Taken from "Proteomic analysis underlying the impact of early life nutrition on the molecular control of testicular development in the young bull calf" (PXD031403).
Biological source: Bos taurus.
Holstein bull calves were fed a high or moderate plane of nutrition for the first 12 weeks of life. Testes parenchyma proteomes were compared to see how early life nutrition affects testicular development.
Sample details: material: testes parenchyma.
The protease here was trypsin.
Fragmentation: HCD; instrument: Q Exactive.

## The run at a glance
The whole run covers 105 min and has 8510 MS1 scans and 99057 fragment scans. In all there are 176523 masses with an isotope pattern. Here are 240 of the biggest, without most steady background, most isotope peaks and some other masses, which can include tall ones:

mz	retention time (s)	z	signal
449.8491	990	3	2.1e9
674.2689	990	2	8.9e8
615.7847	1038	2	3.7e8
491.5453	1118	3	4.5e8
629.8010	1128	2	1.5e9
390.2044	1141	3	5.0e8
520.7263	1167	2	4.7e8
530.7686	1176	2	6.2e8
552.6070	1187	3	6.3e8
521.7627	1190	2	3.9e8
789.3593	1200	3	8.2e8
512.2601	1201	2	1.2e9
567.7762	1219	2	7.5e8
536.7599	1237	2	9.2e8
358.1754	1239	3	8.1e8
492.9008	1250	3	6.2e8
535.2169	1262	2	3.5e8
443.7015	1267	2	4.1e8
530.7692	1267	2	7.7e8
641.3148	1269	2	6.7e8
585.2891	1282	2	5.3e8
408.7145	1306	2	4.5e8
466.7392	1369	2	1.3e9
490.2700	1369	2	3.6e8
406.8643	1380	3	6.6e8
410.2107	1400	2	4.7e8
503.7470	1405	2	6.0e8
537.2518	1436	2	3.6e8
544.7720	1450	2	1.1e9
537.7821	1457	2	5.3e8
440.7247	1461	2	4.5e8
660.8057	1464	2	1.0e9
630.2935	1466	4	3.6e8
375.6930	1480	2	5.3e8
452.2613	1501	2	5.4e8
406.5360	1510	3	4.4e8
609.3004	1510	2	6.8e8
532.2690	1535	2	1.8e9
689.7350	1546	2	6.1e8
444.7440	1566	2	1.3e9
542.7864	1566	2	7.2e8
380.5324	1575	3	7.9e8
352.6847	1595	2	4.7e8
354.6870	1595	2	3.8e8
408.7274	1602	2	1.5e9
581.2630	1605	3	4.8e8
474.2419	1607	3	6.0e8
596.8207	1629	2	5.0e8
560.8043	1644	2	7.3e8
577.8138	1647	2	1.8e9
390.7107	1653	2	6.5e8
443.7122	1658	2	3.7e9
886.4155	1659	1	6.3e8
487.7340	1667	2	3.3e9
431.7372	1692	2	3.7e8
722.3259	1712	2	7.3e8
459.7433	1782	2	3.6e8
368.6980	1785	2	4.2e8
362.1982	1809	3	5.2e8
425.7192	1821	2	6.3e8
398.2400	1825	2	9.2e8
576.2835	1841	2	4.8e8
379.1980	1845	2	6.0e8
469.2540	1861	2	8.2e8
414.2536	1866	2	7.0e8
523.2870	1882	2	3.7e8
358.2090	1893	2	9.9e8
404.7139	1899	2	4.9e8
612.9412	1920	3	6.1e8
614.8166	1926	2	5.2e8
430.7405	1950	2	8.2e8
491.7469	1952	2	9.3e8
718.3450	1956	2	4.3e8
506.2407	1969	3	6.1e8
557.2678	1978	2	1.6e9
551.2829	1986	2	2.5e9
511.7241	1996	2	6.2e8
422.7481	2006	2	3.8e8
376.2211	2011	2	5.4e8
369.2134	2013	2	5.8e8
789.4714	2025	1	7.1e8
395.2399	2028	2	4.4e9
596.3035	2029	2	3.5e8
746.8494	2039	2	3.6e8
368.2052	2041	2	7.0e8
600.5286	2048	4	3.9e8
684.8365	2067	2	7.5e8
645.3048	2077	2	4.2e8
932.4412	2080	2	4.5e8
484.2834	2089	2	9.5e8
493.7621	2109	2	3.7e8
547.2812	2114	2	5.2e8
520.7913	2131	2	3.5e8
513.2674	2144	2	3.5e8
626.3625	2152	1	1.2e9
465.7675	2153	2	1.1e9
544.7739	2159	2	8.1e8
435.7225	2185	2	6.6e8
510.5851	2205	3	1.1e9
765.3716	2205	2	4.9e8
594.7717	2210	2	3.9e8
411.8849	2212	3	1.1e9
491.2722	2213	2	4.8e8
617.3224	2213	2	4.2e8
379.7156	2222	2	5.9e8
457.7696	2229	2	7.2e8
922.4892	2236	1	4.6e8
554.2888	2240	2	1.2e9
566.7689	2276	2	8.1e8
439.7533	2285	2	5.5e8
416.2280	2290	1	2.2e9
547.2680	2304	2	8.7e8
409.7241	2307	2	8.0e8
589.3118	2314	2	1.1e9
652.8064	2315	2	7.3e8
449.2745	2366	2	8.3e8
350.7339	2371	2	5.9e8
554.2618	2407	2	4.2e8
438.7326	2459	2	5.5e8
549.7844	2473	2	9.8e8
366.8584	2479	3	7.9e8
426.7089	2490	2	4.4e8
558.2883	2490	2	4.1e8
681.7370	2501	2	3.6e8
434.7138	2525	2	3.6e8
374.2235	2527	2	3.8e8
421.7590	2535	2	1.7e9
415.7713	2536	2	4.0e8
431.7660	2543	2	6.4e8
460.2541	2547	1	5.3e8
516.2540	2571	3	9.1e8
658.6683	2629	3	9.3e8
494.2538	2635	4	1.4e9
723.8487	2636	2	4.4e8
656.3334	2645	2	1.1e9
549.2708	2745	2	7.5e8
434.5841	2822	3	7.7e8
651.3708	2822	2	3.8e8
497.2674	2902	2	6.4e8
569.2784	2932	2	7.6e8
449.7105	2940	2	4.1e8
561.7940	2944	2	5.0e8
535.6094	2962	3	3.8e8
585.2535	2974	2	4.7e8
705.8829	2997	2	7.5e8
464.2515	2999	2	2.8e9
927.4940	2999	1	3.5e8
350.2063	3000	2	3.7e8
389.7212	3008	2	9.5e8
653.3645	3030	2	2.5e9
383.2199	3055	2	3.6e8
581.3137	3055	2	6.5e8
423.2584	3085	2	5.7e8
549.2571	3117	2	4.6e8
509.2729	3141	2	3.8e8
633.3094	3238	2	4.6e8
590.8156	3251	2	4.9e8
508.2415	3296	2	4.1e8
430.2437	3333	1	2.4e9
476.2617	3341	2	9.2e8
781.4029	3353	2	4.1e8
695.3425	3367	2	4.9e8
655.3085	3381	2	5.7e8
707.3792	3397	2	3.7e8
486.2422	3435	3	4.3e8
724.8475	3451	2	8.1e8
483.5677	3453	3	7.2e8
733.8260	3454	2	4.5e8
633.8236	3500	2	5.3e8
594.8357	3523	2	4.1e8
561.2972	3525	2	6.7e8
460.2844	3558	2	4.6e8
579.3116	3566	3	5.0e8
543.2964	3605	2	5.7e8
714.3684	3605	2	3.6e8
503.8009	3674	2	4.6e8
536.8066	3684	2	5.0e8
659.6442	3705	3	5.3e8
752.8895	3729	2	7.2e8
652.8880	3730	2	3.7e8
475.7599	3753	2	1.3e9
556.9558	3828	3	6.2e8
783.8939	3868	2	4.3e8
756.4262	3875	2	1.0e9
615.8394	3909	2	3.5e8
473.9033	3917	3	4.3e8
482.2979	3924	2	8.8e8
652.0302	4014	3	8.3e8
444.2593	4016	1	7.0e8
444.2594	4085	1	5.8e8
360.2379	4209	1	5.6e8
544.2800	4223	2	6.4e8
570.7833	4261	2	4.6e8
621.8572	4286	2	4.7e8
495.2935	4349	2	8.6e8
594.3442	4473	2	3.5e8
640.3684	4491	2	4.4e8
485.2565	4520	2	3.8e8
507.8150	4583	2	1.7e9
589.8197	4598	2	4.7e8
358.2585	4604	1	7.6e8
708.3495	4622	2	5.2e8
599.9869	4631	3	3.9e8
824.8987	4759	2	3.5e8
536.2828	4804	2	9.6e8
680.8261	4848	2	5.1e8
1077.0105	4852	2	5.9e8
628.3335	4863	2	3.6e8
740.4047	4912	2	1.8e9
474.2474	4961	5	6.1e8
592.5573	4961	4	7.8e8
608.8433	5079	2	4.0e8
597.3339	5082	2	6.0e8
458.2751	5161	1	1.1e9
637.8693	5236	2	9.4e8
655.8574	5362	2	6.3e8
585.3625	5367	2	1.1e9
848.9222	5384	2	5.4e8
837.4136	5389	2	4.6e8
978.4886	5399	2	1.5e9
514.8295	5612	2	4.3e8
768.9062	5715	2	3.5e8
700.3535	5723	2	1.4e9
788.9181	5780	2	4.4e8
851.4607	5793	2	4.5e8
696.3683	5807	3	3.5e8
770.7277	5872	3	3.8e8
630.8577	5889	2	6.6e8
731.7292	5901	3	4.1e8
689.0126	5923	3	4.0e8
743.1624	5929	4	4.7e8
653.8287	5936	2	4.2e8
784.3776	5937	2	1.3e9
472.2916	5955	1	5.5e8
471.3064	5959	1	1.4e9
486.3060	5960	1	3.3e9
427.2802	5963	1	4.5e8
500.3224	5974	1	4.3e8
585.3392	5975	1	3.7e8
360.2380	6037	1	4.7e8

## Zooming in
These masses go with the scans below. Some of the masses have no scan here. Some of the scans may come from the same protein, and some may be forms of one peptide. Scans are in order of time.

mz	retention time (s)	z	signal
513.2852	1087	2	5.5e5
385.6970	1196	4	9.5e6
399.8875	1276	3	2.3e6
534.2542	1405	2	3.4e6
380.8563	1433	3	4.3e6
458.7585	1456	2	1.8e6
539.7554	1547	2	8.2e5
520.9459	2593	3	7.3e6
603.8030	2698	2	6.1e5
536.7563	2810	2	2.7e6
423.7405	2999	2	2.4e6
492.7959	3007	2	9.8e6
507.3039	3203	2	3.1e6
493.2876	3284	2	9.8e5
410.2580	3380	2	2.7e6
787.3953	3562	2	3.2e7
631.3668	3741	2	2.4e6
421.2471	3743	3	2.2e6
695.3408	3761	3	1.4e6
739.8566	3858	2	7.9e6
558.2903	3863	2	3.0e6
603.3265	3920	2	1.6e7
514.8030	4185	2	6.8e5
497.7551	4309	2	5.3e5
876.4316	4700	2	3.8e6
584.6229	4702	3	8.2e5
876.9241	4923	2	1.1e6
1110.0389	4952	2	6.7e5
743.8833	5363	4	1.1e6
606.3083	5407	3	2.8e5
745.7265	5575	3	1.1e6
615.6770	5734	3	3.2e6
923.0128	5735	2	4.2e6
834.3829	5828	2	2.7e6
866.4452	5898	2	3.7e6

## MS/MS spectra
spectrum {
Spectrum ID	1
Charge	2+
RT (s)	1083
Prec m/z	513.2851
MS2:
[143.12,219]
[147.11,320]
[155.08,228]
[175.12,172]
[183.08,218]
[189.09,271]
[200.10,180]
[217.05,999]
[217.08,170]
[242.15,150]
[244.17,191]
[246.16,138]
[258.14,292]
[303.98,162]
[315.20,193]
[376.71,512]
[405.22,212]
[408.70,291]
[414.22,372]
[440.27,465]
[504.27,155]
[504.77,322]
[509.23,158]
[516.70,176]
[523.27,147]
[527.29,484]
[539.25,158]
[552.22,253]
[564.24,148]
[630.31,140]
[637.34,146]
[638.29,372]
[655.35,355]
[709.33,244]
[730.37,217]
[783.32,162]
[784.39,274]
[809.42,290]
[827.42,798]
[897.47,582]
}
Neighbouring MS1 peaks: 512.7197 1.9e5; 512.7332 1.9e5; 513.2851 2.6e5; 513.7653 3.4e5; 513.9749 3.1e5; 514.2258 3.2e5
Peptide candidates:
* KLEEHLEK [99%]
Annotated peaks:
897.47,y7
655.35,y5
504.77,parent-NH3 2+
147.11,y1
258.14,y2-H2O
784.39,y6
637.34,b5

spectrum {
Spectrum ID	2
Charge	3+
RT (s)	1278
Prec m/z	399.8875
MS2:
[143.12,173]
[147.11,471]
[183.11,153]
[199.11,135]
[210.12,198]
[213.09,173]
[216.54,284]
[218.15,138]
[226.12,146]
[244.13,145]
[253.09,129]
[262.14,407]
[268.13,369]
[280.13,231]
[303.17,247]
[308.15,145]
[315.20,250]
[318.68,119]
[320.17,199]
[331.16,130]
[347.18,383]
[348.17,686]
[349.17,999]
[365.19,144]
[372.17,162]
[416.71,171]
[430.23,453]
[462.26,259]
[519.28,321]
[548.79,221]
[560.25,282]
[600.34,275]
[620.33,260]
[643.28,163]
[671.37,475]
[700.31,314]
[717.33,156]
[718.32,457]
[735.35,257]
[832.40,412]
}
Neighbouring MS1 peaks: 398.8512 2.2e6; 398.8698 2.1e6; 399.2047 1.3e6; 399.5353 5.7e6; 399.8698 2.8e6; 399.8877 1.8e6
Peptide candidates:
* SAPAPSKPLSDK [85%]
Annotated peaks:
349.17,y3
147.11,y1
262.14,y2
462.26,y4
244.13,y2-H2O
331.16,y3-H2O

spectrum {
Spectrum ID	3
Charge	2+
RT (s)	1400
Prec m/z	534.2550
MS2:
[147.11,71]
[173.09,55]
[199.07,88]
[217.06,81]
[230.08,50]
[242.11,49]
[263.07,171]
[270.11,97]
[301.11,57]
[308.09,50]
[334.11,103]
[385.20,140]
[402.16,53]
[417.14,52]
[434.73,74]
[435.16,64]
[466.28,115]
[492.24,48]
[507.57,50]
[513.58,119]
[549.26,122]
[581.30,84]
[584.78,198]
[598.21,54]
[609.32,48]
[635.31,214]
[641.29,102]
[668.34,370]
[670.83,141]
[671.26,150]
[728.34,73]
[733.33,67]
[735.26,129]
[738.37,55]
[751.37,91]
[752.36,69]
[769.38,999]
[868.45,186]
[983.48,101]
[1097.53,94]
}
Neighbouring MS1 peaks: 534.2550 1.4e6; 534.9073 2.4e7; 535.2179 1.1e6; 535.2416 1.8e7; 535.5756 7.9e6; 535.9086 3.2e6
Peptide candidates:
* NSQEGEYIK [90%]
Annotated peaks:
147.11,y1
738.37,y6
609.32,y5
Probably mixed in: M[+15.9949]DATANDVTSDRYK (3+, m/z 534.91): b2 263.07, b3 334.11, b4 435.16, y3 466.28, y4 581.30, y5 668.34, b7 735.26, y6 769.38, y7 868.45, y8 983.48, y9 1097.53

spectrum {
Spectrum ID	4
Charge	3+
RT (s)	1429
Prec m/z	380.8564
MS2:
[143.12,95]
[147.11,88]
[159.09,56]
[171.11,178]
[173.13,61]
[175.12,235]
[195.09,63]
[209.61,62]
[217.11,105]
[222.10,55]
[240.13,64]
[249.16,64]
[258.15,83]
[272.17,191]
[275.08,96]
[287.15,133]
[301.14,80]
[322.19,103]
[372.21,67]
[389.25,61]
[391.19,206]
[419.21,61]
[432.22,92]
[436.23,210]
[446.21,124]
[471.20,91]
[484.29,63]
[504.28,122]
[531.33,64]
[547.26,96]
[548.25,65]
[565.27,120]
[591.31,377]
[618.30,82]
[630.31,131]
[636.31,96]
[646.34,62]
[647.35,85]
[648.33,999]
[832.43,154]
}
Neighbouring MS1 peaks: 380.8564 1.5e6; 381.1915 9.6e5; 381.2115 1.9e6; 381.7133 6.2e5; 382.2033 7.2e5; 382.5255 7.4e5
Peptide candidates:
* NGHPVAENFR [99%]
Annotated peaks:
175.12,y1
436.23,y3
832.43,y7
565.27,y4
322.19,y2
547.26,y4-H2O
636.31,y5
618.30,y5-H2O
548.25,y4-NH3
419.21,y3-NH3

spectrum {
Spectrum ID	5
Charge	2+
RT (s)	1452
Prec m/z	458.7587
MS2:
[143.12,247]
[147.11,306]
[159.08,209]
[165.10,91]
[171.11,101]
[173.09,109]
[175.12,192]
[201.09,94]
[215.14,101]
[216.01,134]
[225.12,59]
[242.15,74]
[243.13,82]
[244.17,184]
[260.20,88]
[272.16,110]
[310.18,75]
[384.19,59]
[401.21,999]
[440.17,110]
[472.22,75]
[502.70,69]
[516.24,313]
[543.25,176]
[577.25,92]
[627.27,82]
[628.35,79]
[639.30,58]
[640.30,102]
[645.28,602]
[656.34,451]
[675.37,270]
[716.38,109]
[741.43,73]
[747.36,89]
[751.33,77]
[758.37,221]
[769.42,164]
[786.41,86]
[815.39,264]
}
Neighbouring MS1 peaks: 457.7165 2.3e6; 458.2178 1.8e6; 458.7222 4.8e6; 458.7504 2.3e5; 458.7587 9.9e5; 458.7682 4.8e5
Peptide candidates:
* LQGTLAADK [90%]
Annotated peaks:
147.11,y1
675.37,y7
786.41,y8-NH3
242.15,b2
225.12,b2-NH3
Probably mixed in: TGLEDPER (2+, m/z 458.72): b2 159.08, y1 175.12, b3 272.16, y3 401.21, y4 516.24, y5 645.28, y6 758.37, y7 815.39

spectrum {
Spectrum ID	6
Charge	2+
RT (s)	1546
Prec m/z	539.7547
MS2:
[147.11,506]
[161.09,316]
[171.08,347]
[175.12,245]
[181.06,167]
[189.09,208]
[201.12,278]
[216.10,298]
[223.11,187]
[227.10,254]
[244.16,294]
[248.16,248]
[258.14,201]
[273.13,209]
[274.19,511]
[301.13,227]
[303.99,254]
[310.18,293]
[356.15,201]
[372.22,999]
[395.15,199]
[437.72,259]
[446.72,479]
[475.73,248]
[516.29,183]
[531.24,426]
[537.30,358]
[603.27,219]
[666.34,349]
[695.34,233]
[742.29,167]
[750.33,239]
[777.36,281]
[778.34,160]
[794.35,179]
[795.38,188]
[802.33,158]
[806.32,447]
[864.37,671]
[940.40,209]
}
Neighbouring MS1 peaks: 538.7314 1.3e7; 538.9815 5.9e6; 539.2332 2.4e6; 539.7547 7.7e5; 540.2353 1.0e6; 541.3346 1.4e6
Peptide candidates:
* EGPEEVQYK [99%]
Annotated peaks:
147.11,y1
446.72,y7 2+
531.24,parent-NH3 2+
537.30,y4
666.34,y5
310.18,y2
437.72,y7-H2O 2+
356.15,int PEE
395.15,b4-H2O
795.38,y6

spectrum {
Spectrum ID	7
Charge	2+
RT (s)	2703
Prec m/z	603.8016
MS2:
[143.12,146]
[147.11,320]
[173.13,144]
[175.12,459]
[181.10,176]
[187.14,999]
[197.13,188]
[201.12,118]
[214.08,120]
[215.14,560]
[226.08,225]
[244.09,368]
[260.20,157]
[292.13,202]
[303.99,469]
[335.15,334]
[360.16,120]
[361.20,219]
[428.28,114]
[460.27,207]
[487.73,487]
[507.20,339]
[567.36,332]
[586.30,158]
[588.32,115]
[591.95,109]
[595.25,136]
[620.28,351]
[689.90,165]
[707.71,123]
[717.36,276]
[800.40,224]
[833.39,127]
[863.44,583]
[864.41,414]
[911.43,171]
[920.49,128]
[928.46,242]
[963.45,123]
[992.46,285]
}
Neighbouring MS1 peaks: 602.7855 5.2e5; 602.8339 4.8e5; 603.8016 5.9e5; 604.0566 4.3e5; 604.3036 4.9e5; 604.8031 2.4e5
Peptide candidates:
* TLQM[+15.9949]EQVWR [99%]
Annotated peaks:
187.14,a2
215.14,b2
487.73,y7-H2O 2+
175.12,y1
992.46,y7
717.36,y5
928.46,y7-CH4SO
800.40,y6-CH4SO
361.20,y2
460.27,y3
197.13,b2-H2O
588.32,y4

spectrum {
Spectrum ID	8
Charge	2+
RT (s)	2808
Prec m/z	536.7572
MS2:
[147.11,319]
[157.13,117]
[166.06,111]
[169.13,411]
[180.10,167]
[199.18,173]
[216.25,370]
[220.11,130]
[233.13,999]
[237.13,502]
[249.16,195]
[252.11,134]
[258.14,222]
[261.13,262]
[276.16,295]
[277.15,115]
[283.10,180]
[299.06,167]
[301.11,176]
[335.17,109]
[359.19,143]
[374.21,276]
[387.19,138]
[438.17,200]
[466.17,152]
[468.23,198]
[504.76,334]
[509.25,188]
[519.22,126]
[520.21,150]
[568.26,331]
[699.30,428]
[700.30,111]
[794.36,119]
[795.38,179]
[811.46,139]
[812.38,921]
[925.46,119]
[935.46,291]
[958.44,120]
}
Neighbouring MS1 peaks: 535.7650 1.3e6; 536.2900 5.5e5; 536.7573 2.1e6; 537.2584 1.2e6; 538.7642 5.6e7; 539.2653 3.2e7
Peptide candidates:
* M[+15.9949]ILMYEEK [99%]
Annotated peaks:
233.13,a2
812.38,y6
699.30,y5
504.76,parent-CH4SO 2+
568.26,y4
147.11,y1
276.16,y2
374.21,b3
261.13,b2
258.14,y2-H2O
387.19,y3-H2O

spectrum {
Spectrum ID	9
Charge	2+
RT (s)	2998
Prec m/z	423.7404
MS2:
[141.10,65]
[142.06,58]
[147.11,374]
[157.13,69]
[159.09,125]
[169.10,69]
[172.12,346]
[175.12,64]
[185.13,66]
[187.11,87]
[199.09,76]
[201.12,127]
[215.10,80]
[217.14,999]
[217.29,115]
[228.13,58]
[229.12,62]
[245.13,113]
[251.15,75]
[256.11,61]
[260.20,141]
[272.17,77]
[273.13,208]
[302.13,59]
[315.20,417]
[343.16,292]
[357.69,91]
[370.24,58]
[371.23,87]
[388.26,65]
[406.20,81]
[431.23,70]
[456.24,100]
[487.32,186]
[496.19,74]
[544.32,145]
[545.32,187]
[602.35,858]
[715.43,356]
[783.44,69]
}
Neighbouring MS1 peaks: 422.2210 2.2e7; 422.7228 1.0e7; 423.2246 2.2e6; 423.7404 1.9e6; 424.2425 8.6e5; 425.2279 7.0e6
Peptide candidates:
* MIDVQIK [99%]
Annotated peaks:
217.14,a2
602.35,y5
147.11,y1
715.43,y6
343.16,int DVQ
487.32,y4
260.20,y2
201.12,int ID-CO
245.13,b2
456.24,int IDVQ
371.23,y3-NH3
187.11,int DV-CO
215.10,int DV
388.26,y3
229.12,int ID
370.24,y3-H2O
228.13,int VQ

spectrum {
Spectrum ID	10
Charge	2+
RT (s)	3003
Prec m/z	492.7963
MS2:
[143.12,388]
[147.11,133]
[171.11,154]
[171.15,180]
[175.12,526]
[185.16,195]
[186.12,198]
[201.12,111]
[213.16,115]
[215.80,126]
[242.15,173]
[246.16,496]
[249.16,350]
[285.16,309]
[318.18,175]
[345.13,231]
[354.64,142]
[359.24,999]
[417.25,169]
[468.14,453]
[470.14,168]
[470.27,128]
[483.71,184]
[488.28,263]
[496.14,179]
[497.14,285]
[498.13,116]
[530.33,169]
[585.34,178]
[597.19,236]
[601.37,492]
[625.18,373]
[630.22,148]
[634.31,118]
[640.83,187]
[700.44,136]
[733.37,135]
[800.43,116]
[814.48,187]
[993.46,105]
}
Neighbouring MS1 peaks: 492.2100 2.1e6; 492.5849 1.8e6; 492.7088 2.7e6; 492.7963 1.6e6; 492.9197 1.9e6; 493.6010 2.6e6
Peptide candidates:
* GINVALVNGK [99%]
Annotated peaks:
601.37,y6
143.12,a2
285.16,b3
186.12,y2-H2O
814.48,y8
318.18,y3
530.33,y5
417.25,y4
171.11,b2
700.44,y7
147.11,y1

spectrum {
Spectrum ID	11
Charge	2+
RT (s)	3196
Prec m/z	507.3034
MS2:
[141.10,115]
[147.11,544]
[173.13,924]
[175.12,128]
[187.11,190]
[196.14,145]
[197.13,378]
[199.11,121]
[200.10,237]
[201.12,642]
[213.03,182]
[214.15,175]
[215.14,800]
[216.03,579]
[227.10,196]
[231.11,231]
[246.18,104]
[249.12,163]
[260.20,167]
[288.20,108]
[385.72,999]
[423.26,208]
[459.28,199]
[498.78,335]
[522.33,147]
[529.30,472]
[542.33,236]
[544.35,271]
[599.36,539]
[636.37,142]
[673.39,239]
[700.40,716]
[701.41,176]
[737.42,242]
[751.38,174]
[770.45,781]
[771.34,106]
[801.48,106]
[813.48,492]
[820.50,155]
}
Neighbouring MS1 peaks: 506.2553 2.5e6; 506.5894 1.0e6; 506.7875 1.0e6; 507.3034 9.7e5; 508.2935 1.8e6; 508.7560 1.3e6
Peptide candidates:
* SLLTGPGQLK [99%]
Annotated peaks:
173.13,a2
700.40,y7
201.12,b2
147.11,y1
599.36,y6
813.48,y8
542.33,y5
260.20,y2
Probably mixed in: EFTNVYIK (2+, m/z 507.27): y3 423.26, y4 522.33, y5 636.37, y6 737.42

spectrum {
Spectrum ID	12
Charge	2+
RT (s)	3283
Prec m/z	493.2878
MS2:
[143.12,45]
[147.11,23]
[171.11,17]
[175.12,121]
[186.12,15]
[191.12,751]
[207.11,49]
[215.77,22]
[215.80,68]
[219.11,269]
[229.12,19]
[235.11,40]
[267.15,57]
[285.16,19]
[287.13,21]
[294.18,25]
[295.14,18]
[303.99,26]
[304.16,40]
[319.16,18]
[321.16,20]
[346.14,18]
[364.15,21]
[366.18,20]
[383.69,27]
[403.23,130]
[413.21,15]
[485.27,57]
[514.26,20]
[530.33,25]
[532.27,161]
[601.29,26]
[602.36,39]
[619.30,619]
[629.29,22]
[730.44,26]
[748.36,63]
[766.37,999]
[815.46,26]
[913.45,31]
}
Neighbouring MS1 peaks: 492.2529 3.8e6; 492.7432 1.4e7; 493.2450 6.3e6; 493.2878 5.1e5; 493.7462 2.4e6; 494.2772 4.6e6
Peptide candidates:
* GINVALVN[+0.9840]GK [30%]
Annotated peaks:
267.15,b3-H2O
143.12,a2
602.36,y6
815.46,y8
147.11,y1
285.16,b3
319.16,y3
171.11,b2
186.12,y2-H2O

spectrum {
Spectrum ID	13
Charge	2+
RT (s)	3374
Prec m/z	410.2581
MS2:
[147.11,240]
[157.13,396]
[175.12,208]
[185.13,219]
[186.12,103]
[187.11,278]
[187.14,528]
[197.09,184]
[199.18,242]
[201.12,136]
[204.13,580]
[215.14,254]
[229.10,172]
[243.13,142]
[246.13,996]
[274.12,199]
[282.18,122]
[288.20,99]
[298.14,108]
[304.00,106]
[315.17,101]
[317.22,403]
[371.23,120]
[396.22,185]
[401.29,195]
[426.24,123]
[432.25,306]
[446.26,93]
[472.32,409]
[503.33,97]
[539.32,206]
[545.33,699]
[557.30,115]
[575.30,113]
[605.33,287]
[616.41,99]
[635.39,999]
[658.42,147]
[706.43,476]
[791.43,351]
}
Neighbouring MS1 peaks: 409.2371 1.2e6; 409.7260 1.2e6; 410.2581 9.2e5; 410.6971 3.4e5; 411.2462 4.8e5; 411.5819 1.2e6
Peptide candidates:
* LAYAIIR [99%]
Annotated peaks:
635.39,y5
706.43,y6
472.32,y4
157.13,a2
185.13,b2
175.12,y1
401.29,y3
288.20,y2

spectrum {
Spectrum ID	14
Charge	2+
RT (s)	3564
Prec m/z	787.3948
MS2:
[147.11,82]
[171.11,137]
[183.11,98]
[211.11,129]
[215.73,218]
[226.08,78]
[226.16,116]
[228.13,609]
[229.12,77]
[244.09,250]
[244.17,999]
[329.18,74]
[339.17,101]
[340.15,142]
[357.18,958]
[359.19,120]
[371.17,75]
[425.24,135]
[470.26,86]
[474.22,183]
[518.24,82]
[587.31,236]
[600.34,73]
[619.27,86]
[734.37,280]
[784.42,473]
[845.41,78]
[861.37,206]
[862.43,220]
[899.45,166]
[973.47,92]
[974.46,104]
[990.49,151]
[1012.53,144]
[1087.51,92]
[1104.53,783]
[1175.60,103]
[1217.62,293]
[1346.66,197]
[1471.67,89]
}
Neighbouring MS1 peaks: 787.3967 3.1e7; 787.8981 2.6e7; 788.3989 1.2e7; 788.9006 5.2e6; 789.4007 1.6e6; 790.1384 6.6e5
Peptide candidates:
* INEINQQFLDDPK [99%]
Annotated peaks:
244.17,y2
357.18,b3
1104.53,y9
228.13,b2
1217.62,y10
734.37,y6
244.09,int NE
587.31,y5
862.43,y7
1346.66,y11
474.22,y4
990.49,y8
340.15,b3-NH3
211.11,b2-NH3
359.19,y3
226.16,y2-H2O
974.46,y8-NH3 iso1
339.17,b3-H2O
973.47,y8-NH3
1087.51,y9-NH3
470.26,b4
518.24,int NQQF
147.11,y1
226.08,int NE-H2O
845.41,y7-NH3
229.12,int LD
371.17,int NQQ
329.18,a3
Probably mixed in: VAVEYLDPSPEVQK (2+, m/z 787.41): b2 171.11, y5 600.34, y7 784.42, y8 899.45, y9 1012.53, y10 1175.60

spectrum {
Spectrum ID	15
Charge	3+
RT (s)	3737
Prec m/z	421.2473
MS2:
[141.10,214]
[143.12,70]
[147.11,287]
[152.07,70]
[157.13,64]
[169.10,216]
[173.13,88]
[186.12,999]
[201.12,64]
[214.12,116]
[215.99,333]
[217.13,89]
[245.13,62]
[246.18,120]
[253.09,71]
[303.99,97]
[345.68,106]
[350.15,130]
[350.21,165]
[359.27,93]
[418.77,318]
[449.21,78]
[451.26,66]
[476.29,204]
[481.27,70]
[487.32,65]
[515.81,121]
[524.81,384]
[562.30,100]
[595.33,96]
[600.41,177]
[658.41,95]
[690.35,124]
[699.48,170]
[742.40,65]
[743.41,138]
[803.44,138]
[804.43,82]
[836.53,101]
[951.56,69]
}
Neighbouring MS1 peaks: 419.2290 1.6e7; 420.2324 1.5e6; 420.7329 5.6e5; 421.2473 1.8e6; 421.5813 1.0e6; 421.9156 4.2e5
Peptide candidates:
* NVPDHVLQLVK [99%]
Annotated peaks:
186.12,a2
524.81,y9 2+
418.77,y7 2+
147.11,y1
476.29,y8 2+
600.41,y5
699.48,y6
350.21,y9 3+
350.15,int PDH
515.81,y9-H2O 2+
246.18,y2
214.12,b2
836.53,y7
562.30,int PDHVL
359.27,y3
449.21,int VPDH
253.09,int DH
951.56,y8
487.32,y4

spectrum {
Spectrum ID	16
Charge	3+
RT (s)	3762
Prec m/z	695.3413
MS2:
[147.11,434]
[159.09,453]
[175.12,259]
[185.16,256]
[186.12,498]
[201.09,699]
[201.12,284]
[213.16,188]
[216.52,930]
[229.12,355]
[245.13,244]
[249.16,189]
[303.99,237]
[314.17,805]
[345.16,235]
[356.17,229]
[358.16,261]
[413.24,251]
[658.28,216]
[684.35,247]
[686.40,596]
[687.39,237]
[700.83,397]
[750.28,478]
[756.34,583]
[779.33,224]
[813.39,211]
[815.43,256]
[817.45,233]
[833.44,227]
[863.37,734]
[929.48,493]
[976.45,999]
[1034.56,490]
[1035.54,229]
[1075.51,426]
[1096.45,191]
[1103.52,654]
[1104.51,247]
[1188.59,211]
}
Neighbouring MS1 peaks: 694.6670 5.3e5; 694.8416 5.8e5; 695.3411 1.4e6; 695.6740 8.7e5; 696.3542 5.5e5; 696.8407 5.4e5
Peptide candidates:
* VEEVNLPDC[+57.0215]VNEGQVQVR [90%]
Annotated peaks:
686.40,y6
929.48,y8
700.83,y12 2+
229.12,b2
201.12,a2
358.16,b3
175.12,y1
815.43,y7
684.35,b6
1188.59,y10

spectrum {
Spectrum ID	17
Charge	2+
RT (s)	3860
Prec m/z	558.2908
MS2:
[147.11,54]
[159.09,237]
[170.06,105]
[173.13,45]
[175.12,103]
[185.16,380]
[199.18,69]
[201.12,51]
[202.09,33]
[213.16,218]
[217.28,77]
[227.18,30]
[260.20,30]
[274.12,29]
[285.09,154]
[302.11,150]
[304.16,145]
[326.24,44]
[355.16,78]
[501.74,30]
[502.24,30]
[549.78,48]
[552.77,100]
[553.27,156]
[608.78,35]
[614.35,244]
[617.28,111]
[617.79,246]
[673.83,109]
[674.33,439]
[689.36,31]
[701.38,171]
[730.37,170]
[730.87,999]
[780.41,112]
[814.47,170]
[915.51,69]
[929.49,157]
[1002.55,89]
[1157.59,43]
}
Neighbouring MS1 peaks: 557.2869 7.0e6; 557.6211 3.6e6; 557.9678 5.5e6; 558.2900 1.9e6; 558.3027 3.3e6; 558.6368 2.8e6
Peptide candidates:
* WDLSPEQIK [99%]
Annotated peaks:
614.35,y5
159.09,imm W
701.38,y6
814.47,y7
929.49,y8
302.11,b2
355.16,int PEQ
147.11,y1
549.78,parent-NH3 2+
260.20,y2
274.12,a2

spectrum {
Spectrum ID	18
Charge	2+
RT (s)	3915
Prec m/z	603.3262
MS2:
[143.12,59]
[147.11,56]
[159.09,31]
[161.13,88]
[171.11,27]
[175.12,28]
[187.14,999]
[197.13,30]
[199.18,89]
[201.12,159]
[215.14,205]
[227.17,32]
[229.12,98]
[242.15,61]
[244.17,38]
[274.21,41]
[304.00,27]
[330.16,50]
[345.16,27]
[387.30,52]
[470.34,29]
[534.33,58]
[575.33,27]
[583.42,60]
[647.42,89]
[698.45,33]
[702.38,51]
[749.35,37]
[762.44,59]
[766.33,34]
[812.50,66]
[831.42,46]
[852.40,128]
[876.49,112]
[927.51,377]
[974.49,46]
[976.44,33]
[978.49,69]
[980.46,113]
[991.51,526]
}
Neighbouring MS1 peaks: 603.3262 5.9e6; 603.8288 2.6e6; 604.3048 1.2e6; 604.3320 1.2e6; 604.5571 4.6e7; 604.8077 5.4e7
Peptide candidates:
* TIDDIMELKK [85%]
Annotated peaks:
187.14,a2
991.51,y8
215.14,b2
201.12,int ID-CO
876.49,y7
229.12,int ID
147.11,y1
330.16,b3
974.49,y8-NH3
197.13,b2-H2O

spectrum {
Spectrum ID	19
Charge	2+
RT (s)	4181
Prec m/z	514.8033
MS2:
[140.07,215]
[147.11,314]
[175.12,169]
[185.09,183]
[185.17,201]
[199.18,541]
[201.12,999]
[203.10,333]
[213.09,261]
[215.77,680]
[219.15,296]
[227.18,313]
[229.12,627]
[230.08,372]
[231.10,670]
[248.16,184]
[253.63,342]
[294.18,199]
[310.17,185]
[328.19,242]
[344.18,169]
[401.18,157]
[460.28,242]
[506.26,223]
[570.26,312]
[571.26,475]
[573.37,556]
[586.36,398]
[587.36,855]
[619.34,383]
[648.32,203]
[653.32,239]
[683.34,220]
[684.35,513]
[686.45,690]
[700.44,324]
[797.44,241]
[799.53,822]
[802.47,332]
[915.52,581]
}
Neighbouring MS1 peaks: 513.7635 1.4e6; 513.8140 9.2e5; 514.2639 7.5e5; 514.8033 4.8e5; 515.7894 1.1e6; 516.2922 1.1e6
Peptide candidates:
* IGELDLQLK [70%]
Annotated peaks:
915.52,y8
147.11,y1
Probably mixed in: TEIIILATR (2+, m/z 515.32): y1 175.12, b2 231.10, b3 344.18, y4 460.28, y5 573.37, y6 686.45

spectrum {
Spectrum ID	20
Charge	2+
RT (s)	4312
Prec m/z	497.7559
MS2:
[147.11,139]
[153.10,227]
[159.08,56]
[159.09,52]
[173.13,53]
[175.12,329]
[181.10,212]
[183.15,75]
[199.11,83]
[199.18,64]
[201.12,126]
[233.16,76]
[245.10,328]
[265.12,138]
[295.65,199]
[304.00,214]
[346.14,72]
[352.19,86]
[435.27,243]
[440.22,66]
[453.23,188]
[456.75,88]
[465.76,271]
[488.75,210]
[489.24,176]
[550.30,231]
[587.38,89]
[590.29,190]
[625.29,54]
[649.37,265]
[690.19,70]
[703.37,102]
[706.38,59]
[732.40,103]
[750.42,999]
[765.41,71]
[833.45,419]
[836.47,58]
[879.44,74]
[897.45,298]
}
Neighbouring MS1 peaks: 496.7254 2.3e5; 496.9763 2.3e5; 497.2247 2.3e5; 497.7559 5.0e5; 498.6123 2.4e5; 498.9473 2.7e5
Peptide candidates:
* PM[+15.9949]TVDFIR [98%]
Annotated peaks:
750.42,y6
833.45,y7-CH4SO
175.12,y1
245.10,b2
897.45,y7
465.76,parent-CH4SO 2+
649.37,y5
435.27,y3
550.30,y4
181.10,b2-CH4SO
488.75,parent-H2O 2+
489.24,parent-NH3 2+
201.12,int TV
732.40,y6-H2O
879.44,y7-H2O
346.14,b3
440.22,y7-H2O 2+
173.13,int TV-CO

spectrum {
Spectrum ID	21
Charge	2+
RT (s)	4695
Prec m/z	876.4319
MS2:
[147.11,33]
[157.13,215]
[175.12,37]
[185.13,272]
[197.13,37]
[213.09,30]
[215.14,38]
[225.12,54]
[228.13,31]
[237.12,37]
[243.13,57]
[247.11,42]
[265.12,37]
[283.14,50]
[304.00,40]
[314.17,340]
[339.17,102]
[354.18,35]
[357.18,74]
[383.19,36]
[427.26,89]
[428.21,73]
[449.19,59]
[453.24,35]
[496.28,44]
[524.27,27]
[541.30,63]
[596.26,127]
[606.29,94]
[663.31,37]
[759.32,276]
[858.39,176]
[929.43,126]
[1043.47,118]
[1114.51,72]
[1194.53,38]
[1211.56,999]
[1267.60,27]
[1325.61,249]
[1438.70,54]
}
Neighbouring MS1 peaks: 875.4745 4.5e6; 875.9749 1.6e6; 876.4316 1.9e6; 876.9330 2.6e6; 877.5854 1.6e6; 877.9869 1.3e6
Peptide candidates:
* AIELNPANAVYFC[+57.0215]NR [99%]
Annotated peaks:
1211.56,y10
314.17,b3
759.32,y5
185.13,b2
1325.61,y11
157.13,a2
858.39,y6
596.26,y4
929.43,y7
1043.47,y8
339.17,int ELN-H2O
606.29,y10 2+
427.26,b4
357.18,int ELN
1114.51,y9
541.30,b5
449.19,y3
243.13,int IE
1438.70,y12
225.12,int IE-H2O
283.14,int NPA
1194.53,y10-NH3
215.14,int IE-CO
175.12,y1
663.31,y11 2+
453.24,int PANAV
354.18,int PANA
228.13,int LN
524.27,b5-NH3

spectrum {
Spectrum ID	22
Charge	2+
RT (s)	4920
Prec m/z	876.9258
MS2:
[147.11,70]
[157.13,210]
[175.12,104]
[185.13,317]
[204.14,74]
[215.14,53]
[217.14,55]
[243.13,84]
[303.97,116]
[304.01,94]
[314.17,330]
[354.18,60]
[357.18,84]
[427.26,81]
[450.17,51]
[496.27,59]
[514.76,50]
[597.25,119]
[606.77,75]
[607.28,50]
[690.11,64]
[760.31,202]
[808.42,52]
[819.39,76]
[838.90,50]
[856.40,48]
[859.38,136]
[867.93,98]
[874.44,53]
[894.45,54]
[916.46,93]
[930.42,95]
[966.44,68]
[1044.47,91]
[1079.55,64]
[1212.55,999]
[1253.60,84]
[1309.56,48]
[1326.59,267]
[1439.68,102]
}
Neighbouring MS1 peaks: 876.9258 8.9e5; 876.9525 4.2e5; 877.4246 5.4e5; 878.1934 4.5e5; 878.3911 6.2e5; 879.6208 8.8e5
Against scan 21, this peptide measures about 0.99 Da heavier. Shared peaks include that scan's b2, b3, b4 and y1. Moved by the same mass: scan 21's y3 to 450.17, y4 to 597.25, y5 to 760.31, y6 to 859.38, y7 to 930.42.
Peptide candidates:
* AIELNPANAVYFC[+57.0215]N[+0.9840]R [99%]
Annotated peaks:
1212.55,y10
314.17,b3
185.13,b2
1326.59,y11
157.13,a2
760.31,y5
859.38,y6
597.25,y4
175.12,y1
1439.68,y12
930.42,y7
1044.47,y8
357.18,int ELN
243.13,int IE
427.26,b4
354.18,int PANA
215.14,int IE-CO
450.17,y3
1309.56,y11-NH3

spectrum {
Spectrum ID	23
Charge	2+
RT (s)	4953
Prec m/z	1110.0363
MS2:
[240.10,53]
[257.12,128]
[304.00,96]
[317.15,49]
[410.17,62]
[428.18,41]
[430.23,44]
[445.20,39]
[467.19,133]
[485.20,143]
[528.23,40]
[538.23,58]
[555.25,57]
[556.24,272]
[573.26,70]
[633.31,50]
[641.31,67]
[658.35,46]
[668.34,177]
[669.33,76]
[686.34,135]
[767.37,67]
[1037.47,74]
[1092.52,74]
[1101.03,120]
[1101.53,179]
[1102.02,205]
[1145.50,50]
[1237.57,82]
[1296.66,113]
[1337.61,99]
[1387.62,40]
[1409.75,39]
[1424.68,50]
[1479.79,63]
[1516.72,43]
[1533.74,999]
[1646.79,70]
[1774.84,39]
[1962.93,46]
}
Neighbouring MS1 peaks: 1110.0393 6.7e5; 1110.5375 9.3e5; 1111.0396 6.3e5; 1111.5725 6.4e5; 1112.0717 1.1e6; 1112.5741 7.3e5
Peptide candidates:
* QQSTGAIPVTQAC[+57.0215]LMEDIEK [90%]
Annotated peaks:
1533.74,y13
556.24,b6-NH3
1101.53,parent-NH3 2+
668.34,b7-H2O
485.20,b5-NH3
686.34,b7
257.12,b2
1101.03,parent-H2O 2+
1337.61,y11
669.33,b7-NH3
1037.47,y8
573.26,b6
1646.79,y14
767.37,y13 2+
555.25,b6-H2O
240.10,b2-NH3
633.31,y5
317.15,int QST
658.35,a7
1962.93,y18
1516.72,y13-NH3
428.18,b4-NH3
1774.84,y16
445.20,b4

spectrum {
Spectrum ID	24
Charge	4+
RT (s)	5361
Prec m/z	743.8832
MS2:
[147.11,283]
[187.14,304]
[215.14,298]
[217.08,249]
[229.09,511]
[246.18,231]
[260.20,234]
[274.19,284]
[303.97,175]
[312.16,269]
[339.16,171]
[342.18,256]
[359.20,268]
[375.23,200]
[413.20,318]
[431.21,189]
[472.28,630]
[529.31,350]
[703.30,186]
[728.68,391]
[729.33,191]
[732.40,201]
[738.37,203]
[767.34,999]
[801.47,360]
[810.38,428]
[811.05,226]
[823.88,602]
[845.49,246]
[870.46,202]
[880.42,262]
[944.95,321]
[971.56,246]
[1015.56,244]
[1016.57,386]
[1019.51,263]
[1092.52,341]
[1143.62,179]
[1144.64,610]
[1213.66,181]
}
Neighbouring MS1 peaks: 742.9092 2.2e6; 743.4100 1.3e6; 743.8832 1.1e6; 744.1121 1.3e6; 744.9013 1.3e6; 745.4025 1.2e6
Peptide candidates:
* NPPSARN[+0.9840]GGHETDAQILELNQQLLDLK [65%]
* N[+0.9840]PPSARNGGHETDAQILELNQQLLDLK [10%]
Annotated peaks (first sequence):
767.34,b15 2+
823.88,b16 2+
944.95,b18 2+
147.11,y1
880.42,b17 2+
971.56,y8
260.20,y2
375.23,y3
703.30,b14 2+
1213.66,y10

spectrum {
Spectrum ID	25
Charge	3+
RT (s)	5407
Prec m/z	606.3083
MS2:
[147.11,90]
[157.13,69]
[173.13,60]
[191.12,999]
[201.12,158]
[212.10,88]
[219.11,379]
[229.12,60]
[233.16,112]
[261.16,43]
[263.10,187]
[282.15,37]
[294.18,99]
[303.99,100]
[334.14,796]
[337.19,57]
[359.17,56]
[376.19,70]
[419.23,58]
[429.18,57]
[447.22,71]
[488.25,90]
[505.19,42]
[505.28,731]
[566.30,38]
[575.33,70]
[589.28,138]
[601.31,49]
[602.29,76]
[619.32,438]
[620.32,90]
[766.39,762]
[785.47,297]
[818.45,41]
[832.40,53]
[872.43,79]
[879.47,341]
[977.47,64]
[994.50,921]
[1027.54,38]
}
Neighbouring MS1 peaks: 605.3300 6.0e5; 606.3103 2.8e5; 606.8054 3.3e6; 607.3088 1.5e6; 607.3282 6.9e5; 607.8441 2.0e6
Peptide candidates: unknown
Part of the spectrum fits: AFDLFNPNFK (2+, m/z 606.81): y1 147.11, b2 219.11, y2 294.18, b3 334.14, b4 447.22, y4 505.28, y5 619.32, y6 766.39, y7 879.47, y8 994.50

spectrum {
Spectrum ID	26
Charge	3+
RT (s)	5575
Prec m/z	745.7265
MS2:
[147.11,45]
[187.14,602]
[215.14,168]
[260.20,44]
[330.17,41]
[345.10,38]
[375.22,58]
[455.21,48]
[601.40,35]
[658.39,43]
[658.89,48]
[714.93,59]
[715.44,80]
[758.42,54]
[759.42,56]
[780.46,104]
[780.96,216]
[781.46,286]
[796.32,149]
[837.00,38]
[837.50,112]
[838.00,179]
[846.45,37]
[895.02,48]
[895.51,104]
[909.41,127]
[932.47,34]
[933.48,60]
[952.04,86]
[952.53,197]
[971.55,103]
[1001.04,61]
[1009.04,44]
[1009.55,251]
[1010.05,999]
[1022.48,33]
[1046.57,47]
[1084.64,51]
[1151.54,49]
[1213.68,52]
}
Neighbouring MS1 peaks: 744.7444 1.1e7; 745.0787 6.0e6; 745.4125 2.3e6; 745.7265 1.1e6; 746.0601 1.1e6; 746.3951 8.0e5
Peptide candidates:
* GGHETDAQILELNQQLLDLK [90%]
Annotated peaks:
796.32,b8
909.41,b9
971.55,y8
375.22,y3
1213.68,y10
1084.64,y9
1151.54,b11
455.21,b9 2+
147.11,y1
260.20,y2
601.40,y5
1022.48,b10

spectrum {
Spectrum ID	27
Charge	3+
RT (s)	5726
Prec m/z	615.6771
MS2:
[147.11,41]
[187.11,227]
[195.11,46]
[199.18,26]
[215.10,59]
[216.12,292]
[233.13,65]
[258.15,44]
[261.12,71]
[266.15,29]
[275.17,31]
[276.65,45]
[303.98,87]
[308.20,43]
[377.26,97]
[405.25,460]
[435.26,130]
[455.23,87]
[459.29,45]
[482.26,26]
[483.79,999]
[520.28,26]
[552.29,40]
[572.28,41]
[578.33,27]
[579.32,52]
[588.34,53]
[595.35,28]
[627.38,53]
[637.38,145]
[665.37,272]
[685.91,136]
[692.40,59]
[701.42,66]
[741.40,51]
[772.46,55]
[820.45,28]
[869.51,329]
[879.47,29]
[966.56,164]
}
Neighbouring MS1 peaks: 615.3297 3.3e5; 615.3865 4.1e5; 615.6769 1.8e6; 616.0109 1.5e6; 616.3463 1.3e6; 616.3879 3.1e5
Peptide candidates:
* DVPYPPPLPPAIEAIQK [99%]
Annotated peaks:
483.79,y9 2+
405.25,int PPPL
869.51,y8
665.37,int PYPPPL
187.11,a2
966.56,y9
637.38,y12 2+
685.91,y13 2+
435.26,y8 2+
455.23,int PYPP
261.12,int PY
701.42,y6
233.13,int PY-CO
215.10,b2
772.46,y7
588.34,y5
195.11,int PP
459.29,y4
258.15,y2-NH3
308.20,int PPL
572.28,b5
147.11,y1
275.17,y2
266.15,int PPA
879.47,b8
595.35,int PAIEAI
482.26,int PAIEA

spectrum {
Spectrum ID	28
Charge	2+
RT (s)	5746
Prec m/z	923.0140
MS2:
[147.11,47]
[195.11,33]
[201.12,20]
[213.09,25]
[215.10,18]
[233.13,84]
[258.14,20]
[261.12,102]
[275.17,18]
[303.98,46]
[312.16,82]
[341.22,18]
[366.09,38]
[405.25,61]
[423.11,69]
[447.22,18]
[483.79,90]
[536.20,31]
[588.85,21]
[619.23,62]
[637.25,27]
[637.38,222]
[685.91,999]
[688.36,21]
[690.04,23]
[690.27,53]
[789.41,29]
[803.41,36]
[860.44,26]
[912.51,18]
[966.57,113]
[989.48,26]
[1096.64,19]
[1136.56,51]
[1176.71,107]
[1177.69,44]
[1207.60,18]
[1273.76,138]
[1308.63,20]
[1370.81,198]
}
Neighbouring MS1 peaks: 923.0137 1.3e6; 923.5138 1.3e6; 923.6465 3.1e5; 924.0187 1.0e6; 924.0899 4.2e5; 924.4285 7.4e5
The same neutral mass as scan 27, at another charge and at about the same time. Recurring here: scan 27's b2, y1, y2, y9, y9 2+, y12 2+ and y13 2+.
Peptide candidates:
* DVPYPPPLPPAIEAIQK [99%]
Annotated peaks:
685.91,y13 2+
637.38,y12 2+
1370.81,y13
1273.76,y12
966.57,y9
1176.71,y11
261.12,int PY
483.79,y9 2+
233.13,int PY-CO
312.16,b3
405.25,int PPPL
147.11,y1
195.11,int PP
588.85,y11 2+
258.14,y2-NH3
215.10,b2
275.17,y2

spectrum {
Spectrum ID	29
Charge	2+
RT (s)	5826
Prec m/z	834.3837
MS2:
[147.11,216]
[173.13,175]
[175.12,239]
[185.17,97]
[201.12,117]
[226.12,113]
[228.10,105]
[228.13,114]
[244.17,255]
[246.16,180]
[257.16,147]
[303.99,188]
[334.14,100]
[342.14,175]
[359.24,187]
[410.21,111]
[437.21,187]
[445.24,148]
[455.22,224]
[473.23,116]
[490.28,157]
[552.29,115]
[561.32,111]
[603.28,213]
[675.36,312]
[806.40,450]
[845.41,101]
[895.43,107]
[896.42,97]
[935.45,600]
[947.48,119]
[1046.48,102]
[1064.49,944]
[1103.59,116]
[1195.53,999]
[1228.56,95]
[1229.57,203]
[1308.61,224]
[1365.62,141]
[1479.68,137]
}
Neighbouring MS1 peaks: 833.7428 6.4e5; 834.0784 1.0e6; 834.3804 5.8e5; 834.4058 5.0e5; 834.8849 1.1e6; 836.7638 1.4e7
Peptide candidates:
* STGGGLMEEMNAMLAR [99%]
Annotated peaks:
1195.53,y10
1064.49,y9
935.45,y8
806.40,y7
675.36,y6
175.12,y1
1308.61,y11
455.22,b6-H2O
359.24,y3
246.16,y2
342.14,b5-H2O
490.28,y4
445.24,a6
1365.62,y12
1479.68,y14
473.23,b6
228.13,int GGL
561.32,y5
228.10,b3-H2O
1046.48,y9-H2O
Probably mixed in: IREYFGEFGEIEAIELPM[+15.9949]DPK (3+, m/z 833.74): y1 147.11, y2 244.17, y5 603.28, y7 845.41, b7 895.43, b10 1228.56

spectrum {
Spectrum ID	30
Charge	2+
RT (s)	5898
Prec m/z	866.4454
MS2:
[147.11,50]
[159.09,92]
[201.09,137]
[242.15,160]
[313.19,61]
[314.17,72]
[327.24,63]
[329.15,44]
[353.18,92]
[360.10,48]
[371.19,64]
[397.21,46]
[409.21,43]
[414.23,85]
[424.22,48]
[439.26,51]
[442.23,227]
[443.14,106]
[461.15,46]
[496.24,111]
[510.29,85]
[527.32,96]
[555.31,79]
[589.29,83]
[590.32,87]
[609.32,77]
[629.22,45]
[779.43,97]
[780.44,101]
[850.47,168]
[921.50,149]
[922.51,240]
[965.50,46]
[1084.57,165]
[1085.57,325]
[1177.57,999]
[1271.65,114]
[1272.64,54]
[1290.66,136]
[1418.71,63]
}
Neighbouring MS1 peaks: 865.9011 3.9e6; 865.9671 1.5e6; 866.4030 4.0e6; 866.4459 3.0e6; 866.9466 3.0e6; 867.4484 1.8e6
Peptide candidates:
* AELGALPDDFINSLEK [99%]
Annotated peaks:
1177.57,y10
442.23,b5
850.47,y7
242.15,int LGA
201.09,b2
1290.66,y11
527.32,a6
353.18,b4-H2O
590.32,y5
414.23,a5
589.29,y10 2+
555.31,b6
314.17,b3
371.19,b4
1418.71,y13
1272.64,y11-H2O
147.11,y1
424.22,b5-H2O
965.50,y8
397.21,int ALPD
Probably mixed in: EDDTWYAAGILSFDK (2+, m/z 865.90): b3 360.10, y3 409.21, b4 461.15, y4 496.24, y5 609.32, y7 779.43, y9 921.50, y10 1084.57

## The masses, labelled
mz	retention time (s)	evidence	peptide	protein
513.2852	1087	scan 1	KLEEHLEK	HOOK3
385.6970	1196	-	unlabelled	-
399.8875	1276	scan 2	SAPAPSKPLSDK	-
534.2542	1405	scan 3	NSQEGEYIK	EML4
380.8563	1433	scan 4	NGHPVAENFR	PTGR2
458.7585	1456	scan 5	LQGTLAADK	THG1L
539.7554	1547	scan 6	EGPEEVQYK	FOCAD
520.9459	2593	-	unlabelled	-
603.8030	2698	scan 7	TLQM[+15.9949]EQVWR	MAN2B1
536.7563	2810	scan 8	M[+15.9949]ILMYEEK	AIF1
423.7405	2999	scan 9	MIDVQIK	BUD23
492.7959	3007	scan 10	GINVALVNGK	FAM3C
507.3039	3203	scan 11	SLLTGPGQLK	PGM5
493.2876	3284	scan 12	GINVALVN[+0.9840]GK (only a guess)	FAM3C, if the peptide is right
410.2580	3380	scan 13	LAYAIIR	SGTA
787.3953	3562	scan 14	INEINQQFLDDPK	AIF1
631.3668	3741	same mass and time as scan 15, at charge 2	NVPDHVLQLVK	DPEP1
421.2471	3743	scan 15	NVPDHVLQLVK	DPEP1
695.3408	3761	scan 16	VEEVNLPDC[+57.0215]VNEGQVQVR	PTGR2
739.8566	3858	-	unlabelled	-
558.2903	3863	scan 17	WDLSPEQIK	NLN
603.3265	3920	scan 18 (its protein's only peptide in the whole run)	TIDDIMELKK	ELMOD1 (rests on one peptide)
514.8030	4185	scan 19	IGELDLQLK (uncertain)	FOCAD, if the peptide is right
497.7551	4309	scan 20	PM[+15.9949]TVDFIR	HPRT1
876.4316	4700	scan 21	AIELNPANAVYFC[+57.0215]NR	SGTA
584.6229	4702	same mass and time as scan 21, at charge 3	AIELNPANAVYFC[+57.0215]NR	SGTA
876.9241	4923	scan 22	AIELNPANAVYFC[+57.0215]N[+0.9840]R	SGTA
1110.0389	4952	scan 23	QQSTGAIPVTQAC[+57.0215]LMEDIEK	TOM1
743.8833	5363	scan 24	NPPSARN[+0.9840]GGHETDAQILELNQQLLDLK (uncertain)	MAPRE3, if the peptide is right
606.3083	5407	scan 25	unlabelled	-
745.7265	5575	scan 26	GGHETDAQILELNQQLLDLK	MAPRE3
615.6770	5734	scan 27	DVPYPPPLPPAIEAIQK	PTGR2
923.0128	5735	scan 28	DVPYPPPLPPAIEAIQK	PTGR2
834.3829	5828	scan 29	STGGGLMEEMNAMLAR	VASP
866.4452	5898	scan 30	AELGALPDDFINSLEK	NLN

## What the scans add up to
- Scans 4, 16, 27 and 28: 3 peptides of Prostaglandin reductase 2 (PTGR2, Q32L99). These scans cover residues 15-42 and 262-278 of its 351 residues.
- Scans 8 and 14: 2 peptides of Allograft inflammatory factor 1 (AIF1, Q9BDK2). These scans cover residues 24-36 and 120-127 of its 147 residues.
- Scans 13, 21 and 22: 2 peptides of Small glutamine-rich tetratricopeptide repeat-containing protein alpha (SGTA, Q32LM2). These scans cover residues 7-13 and 117-131 of its 313 residues.
- Scans 17 and 30: 2 peptides of Neurolysin, mitochondrial (NLN, A2VDQ5). These scans cover residues 50-58 and 218-233 of its 704 residues.